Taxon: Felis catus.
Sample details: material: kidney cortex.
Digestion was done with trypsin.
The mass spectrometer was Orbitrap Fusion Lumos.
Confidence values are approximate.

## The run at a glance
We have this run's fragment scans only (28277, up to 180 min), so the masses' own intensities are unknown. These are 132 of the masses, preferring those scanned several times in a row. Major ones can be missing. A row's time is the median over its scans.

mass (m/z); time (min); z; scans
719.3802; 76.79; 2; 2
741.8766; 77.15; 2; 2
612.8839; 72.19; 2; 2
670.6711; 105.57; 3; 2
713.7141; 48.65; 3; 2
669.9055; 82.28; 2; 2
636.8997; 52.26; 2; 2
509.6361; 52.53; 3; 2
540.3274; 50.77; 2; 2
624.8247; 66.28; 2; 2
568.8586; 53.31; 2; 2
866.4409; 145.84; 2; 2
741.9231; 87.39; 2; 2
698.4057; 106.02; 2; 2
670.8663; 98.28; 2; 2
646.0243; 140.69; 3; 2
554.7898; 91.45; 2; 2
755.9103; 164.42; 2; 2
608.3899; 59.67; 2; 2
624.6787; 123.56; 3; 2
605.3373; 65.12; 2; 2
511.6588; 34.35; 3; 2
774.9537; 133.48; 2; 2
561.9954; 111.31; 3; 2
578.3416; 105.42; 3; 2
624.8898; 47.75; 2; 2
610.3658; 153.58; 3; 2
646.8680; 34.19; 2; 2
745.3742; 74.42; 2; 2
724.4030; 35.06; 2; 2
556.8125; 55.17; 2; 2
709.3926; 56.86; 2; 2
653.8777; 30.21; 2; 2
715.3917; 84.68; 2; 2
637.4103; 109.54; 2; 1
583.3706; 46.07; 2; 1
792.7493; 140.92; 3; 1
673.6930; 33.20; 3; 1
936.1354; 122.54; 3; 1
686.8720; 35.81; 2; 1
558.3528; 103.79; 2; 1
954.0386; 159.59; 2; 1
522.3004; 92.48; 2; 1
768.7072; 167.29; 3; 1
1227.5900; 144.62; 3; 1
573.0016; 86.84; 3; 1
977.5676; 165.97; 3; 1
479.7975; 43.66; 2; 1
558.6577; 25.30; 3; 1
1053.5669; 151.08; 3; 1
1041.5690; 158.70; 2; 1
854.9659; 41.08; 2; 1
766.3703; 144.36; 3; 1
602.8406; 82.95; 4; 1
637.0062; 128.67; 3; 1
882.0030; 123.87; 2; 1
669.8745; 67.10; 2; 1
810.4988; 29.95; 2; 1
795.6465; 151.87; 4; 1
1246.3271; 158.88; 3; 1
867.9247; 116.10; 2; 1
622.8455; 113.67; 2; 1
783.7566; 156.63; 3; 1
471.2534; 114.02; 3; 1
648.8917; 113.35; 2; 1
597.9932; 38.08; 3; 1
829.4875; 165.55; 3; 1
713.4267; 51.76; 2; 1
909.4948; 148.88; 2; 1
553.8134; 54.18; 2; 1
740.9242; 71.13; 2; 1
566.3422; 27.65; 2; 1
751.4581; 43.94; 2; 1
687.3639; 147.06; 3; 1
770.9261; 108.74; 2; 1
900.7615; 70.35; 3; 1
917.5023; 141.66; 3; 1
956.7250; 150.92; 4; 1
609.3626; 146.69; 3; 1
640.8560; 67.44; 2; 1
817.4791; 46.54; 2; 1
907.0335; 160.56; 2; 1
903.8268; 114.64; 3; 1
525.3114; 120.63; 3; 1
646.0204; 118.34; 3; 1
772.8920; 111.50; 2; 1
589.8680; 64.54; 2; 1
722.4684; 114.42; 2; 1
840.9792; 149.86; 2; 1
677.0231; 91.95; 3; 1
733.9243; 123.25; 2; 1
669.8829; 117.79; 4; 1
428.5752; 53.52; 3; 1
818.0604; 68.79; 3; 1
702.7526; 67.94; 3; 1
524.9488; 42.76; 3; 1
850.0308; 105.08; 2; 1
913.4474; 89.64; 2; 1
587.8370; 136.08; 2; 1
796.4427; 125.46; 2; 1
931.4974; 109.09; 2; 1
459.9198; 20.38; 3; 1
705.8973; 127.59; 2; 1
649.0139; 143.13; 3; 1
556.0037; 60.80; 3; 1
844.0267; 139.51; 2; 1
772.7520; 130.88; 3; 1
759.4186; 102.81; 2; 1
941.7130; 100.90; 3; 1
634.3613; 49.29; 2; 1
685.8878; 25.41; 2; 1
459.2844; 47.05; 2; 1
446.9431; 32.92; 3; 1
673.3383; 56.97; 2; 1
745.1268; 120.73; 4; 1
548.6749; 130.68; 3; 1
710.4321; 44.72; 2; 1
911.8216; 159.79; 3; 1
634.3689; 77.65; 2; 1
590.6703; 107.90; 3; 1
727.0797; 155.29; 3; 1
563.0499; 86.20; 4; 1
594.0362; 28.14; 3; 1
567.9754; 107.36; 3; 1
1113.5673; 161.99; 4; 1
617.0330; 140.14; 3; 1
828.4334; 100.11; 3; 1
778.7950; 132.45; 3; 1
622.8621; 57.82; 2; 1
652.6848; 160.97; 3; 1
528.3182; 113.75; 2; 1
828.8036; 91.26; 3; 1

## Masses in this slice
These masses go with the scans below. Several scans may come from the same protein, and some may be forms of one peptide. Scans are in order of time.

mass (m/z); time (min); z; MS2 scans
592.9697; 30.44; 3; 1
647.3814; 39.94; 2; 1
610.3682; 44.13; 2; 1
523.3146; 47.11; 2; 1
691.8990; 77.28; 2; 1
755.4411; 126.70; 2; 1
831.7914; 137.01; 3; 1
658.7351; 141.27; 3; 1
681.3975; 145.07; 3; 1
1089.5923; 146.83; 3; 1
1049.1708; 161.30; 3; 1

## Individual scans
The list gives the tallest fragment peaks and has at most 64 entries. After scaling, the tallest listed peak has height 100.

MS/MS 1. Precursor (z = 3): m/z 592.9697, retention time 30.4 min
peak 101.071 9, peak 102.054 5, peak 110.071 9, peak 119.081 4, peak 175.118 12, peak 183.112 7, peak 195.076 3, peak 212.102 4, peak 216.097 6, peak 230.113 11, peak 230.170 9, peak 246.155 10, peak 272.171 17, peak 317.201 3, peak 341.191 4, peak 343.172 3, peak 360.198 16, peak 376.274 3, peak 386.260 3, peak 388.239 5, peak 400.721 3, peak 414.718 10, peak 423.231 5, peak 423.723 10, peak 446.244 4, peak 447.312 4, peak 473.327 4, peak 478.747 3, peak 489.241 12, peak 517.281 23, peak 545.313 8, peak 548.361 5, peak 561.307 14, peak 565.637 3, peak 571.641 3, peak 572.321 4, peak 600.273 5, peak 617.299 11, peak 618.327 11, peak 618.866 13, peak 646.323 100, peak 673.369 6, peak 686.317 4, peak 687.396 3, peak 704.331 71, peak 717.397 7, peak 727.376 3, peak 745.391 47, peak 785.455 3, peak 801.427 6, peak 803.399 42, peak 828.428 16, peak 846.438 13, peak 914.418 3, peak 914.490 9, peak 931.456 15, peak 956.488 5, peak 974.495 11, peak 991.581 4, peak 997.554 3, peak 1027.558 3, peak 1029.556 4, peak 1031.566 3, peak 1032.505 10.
First choice: (tmt)-SAEEVTQVSQEGQR
Probability: 99%
Runners-up: -
From: enoyl-CoA hydratase (HADHA, A0ABI7XMS2)
Identified fragments: 101.071 [imm. Q] | 102.054 [imm. E] | 175.118 [y_1] | 212.102 [int. TQ-18] | 216.097 [int. SQ] | 230.113 [int. TQ] | 230.170 [cleaved tag] | 317.201 [b_1] | 343.172 [y_3-17] | 360.198 [y_3] | 388.239 [b_2] | 489.241 [y_4] | 517.281 [b_3] | 600.273 [y_5-17] | 617.299 [y_5] | 618.327 [a_4] | 646.323 [b_4] | 686.317 [y_6-18] | 704.331 [y_6] | 717.397 [a_5] | 727.376 [b_5-18] | 745.391 [b_5] | 803.399 [y_7] | 828.428 [b_6-18] | 846.438 [b_6] | 931.456 [y_8] | 956.488 [b_7-18] | 974.495 [b_7] | 1032.505 [y_9]

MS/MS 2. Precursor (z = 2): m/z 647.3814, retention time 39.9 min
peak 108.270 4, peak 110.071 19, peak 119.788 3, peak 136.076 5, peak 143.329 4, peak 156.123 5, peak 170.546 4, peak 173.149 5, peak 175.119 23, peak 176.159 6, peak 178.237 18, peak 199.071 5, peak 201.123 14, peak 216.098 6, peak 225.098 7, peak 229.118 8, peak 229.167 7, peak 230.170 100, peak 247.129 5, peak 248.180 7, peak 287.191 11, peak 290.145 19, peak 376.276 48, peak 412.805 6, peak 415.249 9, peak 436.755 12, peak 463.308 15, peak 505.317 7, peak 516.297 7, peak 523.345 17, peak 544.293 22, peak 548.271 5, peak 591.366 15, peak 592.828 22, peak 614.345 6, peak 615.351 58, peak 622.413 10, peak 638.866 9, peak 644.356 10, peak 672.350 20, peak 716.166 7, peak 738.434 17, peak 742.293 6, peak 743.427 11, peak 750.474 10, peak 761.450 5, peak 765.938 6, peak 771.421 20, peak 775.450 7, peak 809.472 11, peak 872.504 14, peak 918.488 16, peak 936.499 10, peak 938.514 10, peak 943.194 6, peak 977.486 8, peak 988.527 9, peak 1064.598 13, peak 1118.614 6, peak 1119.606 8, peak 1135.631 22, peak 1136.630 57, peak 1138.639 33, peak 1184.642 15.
First choice: (tmt)-GQQ(deam)QVFK(tmt)
Probability: 98%
Runners-up: -
From: enoyl-CoA hydratase (HADHA, A0ABI7XMS2)
Identified fragments: 230.170 [cleaved tag] | 287.191 [b_1] | 376.276 [y_1] | 415.249 [b_2] | 516.297 [a_3] | 523.345 [y_2] | 544.293 [b_3] | 622.413 [y_3] | 638.866 [precursor-17^2+] | 644.356 [a_4] | 672.350 [b_4] | 743.427 [a_5] | 750.474 [y_4] | 771.421 [b_5] | 918.488 [b_6]

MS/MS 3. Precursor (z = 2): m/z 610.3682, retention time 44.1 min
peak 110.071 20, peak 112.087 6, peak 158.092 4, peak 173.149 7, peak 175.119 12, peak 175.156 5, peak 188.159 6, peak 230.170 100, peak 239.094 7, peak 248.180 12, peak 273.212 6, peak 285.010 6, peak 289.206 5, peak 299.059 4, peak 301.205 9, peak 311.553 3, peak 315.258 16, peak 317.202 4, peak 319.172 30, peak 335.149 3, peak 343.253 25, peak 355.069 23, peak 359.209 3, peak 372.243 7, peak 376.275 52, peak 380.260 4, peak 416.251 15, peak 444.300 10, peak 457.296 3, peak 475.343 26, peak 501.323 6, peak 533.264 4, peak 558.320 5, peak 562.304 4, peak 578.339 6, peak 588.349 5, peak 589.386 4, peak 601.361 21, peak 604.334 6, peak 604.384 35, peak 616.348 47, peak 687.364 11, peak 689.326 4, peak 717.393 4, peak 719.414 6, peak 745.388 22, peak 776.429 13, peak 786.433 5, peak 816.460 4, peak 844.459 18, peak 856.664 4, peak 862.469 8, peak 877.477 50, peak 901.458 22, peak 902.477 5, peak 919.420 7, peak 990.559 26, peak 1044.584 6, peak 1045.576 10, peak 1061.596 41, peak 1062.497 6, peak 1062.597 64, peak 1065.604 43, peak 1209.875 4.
First choice: (tmt)-LTGDEVK(tmt)
Probability: 99%
Runners-up: -
From: Small ribosomal subunit protein eS4 (RPS4X, P62705)
Identified fragments: 230.170 [cleaved tag] | 315.258 [a_1] | 343.253 [b_1] | 376.275 [y_1] | 444.300 [b_2] | 475.343 [y_2] | 501.323 [b_3] | 588.349 [a_4] | 601.361 [precursor-18^2+] | 604.384 [y_3] | 616.348 [b_4] | 717.393 [a_5] | 719.414 [y_4] | 745.388 [b_5] | 776.429 [y_5] | 816.460 [a_6] | 844.459 [b_6] | 877.477 [y_6]

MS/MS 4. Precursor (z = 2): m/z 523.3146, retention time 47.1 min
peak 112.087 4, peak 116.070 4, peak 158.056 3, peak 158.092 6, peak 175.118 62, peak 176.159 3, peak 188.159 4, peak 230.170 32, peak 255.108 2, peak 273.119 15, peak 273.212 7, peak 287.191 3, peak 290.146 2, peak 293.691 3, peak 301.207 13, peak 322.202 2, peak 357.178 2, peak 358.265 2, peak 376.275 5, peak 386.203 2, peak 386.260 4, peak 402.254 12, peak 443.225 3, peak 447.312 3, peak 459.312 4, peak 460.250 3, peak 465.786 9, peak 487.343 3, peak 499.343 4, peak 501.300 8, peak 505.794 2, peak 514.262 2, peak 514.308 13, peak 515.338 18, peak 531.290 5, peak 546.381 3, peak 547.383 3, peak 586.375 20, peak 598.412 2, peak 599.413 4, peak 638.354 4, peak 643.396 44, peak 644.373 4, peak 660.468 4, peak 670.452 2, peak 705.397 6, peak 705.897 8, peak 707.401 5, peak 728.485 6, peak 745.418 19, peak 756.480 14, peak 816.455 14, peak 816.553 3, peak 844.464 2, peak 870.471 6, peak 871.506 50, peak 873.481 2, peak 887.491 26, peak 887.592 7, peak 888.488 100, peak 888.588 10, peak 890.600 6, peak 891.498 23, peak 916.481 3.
First choice: (tmt)-ATLAGLDR
Probability: 99%
Runners-up: -
From: enoyl-CoA hydratase (HADHA, A0ABI7XMS2)
Identified fragments: 112.087 [imm. R-17] | 158.092 [y_1-17] | 175.118 [y_1] | 230.170 [cleaved tag] | 273.119 [y_2-17] | 273.212 [a_1] | 290.146 [y_2] | 301.207 [b_1] | 357.178 [int. AGLD] | 386.203 [y_3-17] | 402.254 [b_2] | 443.225 [y_4-17] | 460.250 [y_4] | 487.343 [a_3] | 514.262 [y_5-17] | 514.308 [precursor-18^2+] | 515.338 [b_3] | 531.290 [y_5] | 586.375 [b_4] | 643.396 [b_5] | 644.373 [y_6] | 728.485 [a_6] | 745.418 [y_7] | 756.480 [b_6] | 871.506 [b_7]

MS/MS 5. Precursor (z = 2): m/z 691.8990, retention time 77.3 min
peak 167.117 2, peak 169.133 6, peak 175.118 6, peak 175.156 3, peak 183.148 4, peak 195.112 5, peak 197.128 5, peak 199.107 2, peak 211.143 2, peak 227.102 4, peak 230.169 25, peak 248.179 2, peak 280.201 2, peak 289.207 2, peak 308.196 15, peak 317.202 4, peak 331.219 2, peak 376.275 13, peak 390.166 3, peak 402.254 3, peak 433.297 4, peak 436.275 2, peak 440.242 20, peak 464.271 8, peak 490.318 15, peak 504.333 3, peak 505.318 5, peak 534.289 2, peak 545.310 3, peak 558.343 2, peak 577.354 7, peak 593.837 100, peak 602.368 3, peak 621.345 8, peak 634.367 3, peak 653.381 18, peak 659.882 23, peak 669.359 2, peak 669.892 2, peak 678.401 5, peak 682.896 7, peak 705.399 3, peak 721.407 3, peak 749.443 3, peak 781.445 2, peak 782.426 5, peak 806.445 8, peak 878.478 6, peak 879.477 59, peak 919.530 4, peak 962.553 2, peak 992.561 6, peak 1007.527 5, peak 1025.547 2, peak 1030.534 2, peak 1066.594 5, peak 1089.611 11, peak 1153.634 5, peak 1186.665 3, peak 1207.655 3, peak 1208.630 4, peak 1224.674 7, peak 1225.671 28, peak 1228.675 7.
First choice: (tmt)-TASLFEQ(deam)K(tmt)
Probability: 80%
Runners-up: -
From: C2 domain-containing protein (MYOF, A0ABI7XJ63), if the peptide is right
Identified fragments: 230.169 [cleaved tag] | 331.219 [b_1] | 376.275 [y_1] | 402.254 [b_2] | 505.318 [y_2] | 602.368 [b_4] | 634.367 [y_3] | 682.896 [precursor-18^2+] | 749.443 [b_5] | 781.445 [y_4] | 878.478 [b_6] | 1007.527 [b_7]

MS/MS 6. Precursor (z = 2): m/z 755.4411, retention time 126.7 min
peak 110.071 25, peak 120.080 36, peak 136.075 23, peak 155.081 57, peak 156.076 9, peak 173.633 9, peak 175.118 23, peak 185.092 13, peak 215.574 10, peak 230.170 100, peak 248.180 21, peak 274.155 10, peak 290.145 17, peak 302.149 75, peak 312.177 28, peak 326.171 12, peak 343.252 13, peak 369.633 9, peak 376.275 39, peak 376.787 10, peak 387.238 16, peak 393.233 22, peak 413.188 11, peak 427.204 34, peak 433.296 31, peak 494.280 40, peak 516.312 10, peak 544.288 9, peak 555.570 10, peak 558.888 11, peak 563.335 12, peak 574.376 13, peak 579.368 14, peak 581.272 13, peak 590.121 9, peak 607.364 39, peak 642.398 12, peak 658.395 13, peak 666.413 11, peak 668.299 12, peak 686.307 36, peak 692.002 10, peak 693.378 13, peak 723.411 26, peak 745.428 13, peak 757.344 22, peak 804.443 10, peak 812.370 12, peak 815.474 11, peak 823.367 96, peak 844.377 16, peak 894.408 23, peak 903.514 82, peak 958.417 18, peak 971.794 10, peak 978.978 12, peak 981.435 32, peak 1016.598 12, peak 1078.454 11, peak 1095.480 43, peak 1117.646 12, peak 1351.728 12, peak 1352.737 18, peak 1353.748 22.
First choice: (tmt)-YTLPLMEGK(tmt)
Probability: 99%
Runners-up: -
From: C2 domain-containing protein (MYOF, A0ABI7XJ63)
Identified fragments: 136.075 [imm. Y] | 230.170 [cleaved tag] | 376.275 [y_1] | 393.233 [b_1] | 433.296 [y_2] | 494.280 [b_2] | 579.368 [a_3] | 607.364 [b_3] | 693.378 [y_4] | 903.514 [y_6] | 1016.598 [y_7] | 1117.646 [y_8]

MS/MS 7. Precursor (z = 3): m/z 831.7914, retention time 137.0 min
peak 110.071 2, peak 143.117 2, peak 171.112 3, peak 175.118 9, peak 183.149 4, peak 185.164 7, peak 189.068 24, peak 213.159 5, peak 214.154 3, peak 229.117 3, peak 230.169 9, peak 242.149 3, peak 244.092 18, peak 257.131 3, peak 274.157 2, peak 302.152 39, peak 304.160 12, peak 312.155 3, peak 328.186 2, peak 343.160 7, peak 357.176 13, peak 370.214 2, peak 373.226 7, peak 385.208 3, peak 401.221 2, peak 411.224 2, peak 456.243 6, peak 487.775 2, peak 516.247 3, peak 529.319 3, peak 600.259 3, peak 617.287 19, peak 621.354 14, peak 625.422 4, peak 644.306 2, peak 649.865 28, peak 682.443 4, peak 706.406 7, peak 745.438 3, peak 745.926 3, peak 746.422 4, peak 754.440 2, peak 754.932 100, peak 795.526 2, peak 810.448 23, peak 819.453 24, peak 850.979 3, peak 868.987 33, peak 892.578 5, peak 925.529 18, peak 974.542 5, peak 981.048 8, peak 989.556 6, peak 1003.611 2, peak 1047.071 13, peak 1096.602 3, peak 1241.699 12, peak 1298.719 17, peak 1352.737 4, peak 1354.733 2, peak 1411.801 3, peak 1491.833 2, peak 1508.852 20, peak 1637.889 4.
First choice: MGLVDQLVEPLGPGLK(tmt)PSEER
Probability: 99%
Runners-up: -
From: enoyl-CoA hydratase (HADHA, A0ABI7XMS2)
Identified fragments: 143.117 [int. GL-28] | 171.112 [int. GL] | 175.118 [y_1] | 185.164 [int. LV-28] | 189.068 [b_2] | 213.159 [int. LV] | 214.154 [int. QL-28] | 229.117 [int. VE] | 230.169 [cleaved tag] | 242.149 [int. QL] | 244.092 [int. DQ] | 274.157 [a_3] | 302.152 [b_3] | 304.160 [y_2] | 328.186 [int. LVD] | 343.160 [int. VDQ] | 357.176 [int. DQL] | 373.226 [a_4] | 385.208 [int. GLVD] | 401.221 [b_4] | 456.243 [int. LVDQ] | 487.775 [y_6^2+] | 516.247 [b_5] | 600.259 [y_5-17] | 617.287 [y_5] | 621.354 [y_9^2+] | 625.422 [int. PGLK(tmt)] | 644.306 [b_6] | 649.865 [y_10^2+] | 706.406 [y_11^2+] | 745.926 [y_12-18^2+] | 746.422 [y_12-17^2+] | 754.932 [y_12^2+] | 810.448 [y_13-18^2+] | 819.453 [y_13^2+] | 868.987 [y_14^2+] | 925.529 [y_15^2+] | 974.542 [y_6] | 981.048 [y_16-17^2+] | 989.556 [y_16^2+] | 1047.071 [y_17^2+] | 1096.602 [y_18^2+] | 1241.699 [y_9] | 1298.719 [y_10] | 1411.801 [y_11] | 1491.833 [y_12-17] | 1508.852 [y_12] | 1637.889 [y_13]

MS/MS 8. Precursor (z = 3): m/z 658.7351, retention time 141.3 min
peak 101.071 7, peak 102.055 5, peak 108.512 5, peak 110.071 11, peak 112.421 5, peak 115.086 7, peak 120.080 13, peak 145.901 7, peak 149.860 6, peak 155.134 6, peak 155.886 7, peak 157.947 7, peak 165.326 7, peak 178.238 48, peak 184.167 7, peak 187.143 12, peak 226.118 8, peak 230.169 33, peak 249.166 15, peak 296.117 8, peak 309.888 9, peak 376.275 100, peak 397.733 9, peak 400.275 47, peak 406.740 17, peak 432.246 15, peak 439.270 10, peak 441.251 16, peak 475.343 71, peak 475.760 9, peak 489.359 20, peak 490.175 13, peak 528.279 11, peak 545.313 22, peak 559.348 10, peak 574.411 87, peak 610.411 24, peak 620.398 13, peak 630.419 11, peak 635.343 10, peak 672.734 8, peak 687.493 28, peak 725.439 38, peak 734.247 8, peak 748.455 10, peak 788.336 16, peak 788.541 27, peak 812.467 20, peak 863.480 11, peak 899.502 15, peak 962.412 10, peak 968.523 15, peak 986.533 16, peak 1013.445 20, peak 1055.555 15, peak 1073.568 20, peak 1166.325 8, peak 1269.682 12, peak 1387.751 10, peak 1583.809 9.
First choice: (tmt)-GIPLDSSSSLTIVVK(tmt)
Probability: 99%
Runners-up: -
From: C2 domain-containing protein (MYOF, A0ABI7XJ63)
Identified fragments: 230.169 [cleaved tag] | 376.275 [y_1] | 400.275 [b_2] | 475.343 [y_2] | 574.411 [y_3] | 610.411 [b_4] | 687.493 [y_4] | 725.439 [b_5] | 788.541 [y_5] | 812.467 [b_6] | 899.502 [b_7] | 968.523 [b_8-18] | 986.533 [b_8] | 1055.555 [b_9-18] | 1073.568 [b_9] | 1269.682 [b_11-18]

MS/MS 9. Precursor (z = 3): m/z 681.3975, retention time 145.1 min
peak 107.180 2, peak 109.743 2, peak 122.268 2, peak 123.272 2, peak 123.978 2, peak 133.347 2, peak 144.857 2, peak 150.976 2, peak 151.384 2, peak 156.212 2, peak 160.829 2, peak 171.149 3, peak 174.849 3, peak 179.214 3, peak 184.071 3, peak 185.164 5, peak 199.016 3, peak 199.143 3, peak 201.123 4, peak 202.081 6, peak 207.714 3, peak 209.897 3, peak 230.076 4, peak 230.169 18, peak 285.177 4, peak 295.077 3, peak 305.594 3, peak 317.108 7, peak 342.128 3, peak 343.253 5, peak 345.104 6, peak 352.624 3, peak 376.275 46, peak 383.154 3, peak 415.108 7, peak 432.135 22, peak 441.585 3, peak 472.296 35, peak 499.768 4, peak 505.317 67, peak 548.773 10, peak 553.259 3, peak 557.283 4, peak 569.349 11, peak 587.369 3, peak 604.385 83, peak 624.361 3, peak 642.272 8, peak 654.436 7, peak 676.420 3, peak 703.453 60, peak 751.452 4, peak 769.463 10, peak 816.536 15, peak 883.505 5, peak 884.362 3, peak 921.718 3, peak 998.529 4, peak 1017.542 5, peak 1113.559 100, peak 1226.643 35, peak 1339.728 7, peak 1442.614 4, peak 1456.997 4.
First choice: (tmt)-LEPISNDDLLVVEK(tmt)
Probability: 99%
Runners-up: -
From: C2 domain-containing protein (MYOF, A0ABI7XJ63)
Identified fragments: 171.149 [int. VV-28] | 184.071 [int. SN-18] | 199.143 [int. VV] | 201.123 [int. IS] | 202.081 [int. SN] | 230.076 [int. ND] | 230.169 [cleaved tag] | 317.108 [int. SND] | 343.253 [b_1] | 345.104 [int. NDD] | 376.275 [y_1] | 432.135 [int. SNDD] | 472.296 [b_2] | 505.317 [y_2] | 569.349 [b_3] | 604.385 [y_3] | 642.272 [int. PISNDD] | 703.453 [y_4] | 751.452 [b_5-18] | 769.463 [b_5] | 816.536 [y_5] | 883.505 [b_6] | 998.529 [b_7] | 1113.559 [b_8] | 1226.643 [b_9] | 1339.728 [b_10]

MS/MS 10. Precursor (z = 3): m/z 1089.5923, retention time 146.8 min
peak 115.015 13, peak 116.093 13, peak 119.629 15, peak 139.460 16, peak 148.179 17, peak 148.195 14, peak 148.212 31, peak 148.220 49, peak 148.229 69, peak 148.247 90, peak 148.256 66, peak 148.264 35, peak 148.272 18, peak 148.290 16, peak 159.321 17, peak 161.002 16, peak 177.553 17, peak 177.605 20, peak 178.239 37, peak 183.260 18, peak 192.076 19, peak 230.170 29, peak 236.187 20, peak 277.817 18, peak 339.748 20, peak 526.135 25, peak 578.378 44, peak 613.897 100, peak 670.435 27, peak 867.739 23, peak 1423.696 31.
First choice: (tmt)-STK(tmt)PIVAAISGSC(cam)LGGGLELAISC(cam)QYR
Probability: 60%
Runners-up: -
From: enoyl-CoA hydratase (HADHA, A0ABI7XMS2), if the peptide is right
Identified fragments: 230.170 [cleaved tag] | 578.378 [b_7^2+] | 613.897 [b_8^2+] | 670.435 [b_9^2+] | 1423.696 [y_13]

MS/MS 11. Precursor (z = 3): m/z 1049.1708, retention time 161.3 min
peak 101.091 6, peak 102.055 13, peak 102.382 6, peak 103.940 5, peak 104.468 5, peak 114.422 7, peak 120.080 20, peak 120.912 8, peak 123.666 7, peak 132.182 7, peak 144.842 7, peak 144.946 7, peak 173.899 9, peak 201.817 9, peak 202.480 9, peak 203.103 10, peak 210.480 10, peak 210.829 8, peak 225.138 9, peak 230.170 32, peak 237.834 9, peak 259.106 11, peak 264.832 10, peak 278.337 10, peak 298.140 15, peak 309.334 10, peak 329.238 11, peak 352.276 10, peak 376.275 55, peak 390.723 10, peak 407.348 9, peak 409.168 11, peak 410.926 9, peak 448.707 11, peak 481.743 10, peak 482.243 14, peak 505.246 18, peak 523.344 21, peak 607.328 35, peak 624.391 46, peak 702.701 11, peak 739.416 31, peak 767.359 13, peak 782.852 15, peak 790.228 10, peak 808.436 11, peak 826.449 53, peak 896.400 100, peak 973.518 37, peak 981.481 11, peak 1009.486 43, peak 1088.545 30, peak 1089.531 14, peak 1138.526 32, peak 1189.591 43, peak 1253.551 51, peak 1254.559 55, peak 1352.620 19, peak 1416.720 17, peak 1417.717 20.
First choice: (tmt)-VYDC(cam)ELEDVTEFGGLTDFSDTFK(tmt)
Probability: 99%
Runners-up: -
From: C2 domain-containing protein (MYOF, A0ABI7XJ63)
Identified fragments: 102.055 [imm. E] | 120.080 [imm. F] | 230.170 [cleaved tag] | 329.238 [b_1] | 376.275 [y_1] | 523.344 [y_2] | 607.328 [b_3] | 624.391 [y_3] | 739.416 [y_4] | 767.359 [b_4] | 808.436 [y_5-18] | 826.449 [y_5] | 896.400 [b_5] | 973.518 [y_6] | 1009.486 [b_6] | 1088.545 [y_7] | 1138.526 [b_7] | 1189.591 [y_8] | 1253.551 [b_8] | 1254.559 [b_8 13C] | 1352.620 [b_9] | 1416.720 [y_11] | 1417.717 [y_11 13C]

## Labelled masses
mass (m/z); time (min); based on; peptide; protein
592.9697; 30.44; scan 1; (tmt)-SAEEVTQVSQEGQR; HADHA
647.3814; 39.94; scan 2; (tmt)-GQQ(deam)QVFK(tmt); HADHA
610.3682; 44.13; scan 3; (tmt)-LTGDEVK(tmt); RPS4X
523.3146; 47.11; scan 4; (tmt)-ATLAGLDR; HADHA
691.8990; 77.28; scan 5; (tmt)-TASLFEQ(deam)K(tmt) (uncertain); MYOF, if the peptide is right
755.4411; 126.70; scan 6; (tmt)-YTLPLMEGK(tmt); MYOF
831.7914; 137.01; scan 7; MGLVDQLVEPLGPGLK(tmt)PSEER; HADHA
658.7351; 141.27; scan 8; (tmt)-GIPLDSSSSLTIVVK(tmt); MYOF
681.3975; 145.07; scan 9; (tmt)-LEPISNDDLLVVEK(tmt); MYOF
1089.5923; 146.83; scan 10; (tmt)-STK(tmt)PIVAAISGSC(cam)LGGGLELAISC(cam)QYR (uncertain); HADHA, if the peptide is right
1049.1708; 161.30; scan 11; (tmt)-VYDC(cam)ELEDVTEFGGLTDFSDTFK(tmt); MYOF

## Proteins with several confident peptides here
- Scans 1, 2, 4 and 7: 4 peptides of enoyl-CoA hydratase (HADHA, A0ABI7XMS2). These scans cover residues 112-125, 215-235 and 392-406 of its 791 residues. Scan 10 may belong here too.
- Scans 6, 8, 9 and 11: 4 peptides of C2 domain-containing protein (MYOF, A0ABI7XJ63). These scans cover residues 56-70, 554-567, 704-712 and 1499-1521 of its 2080 residues. Scan 5 may belong here too.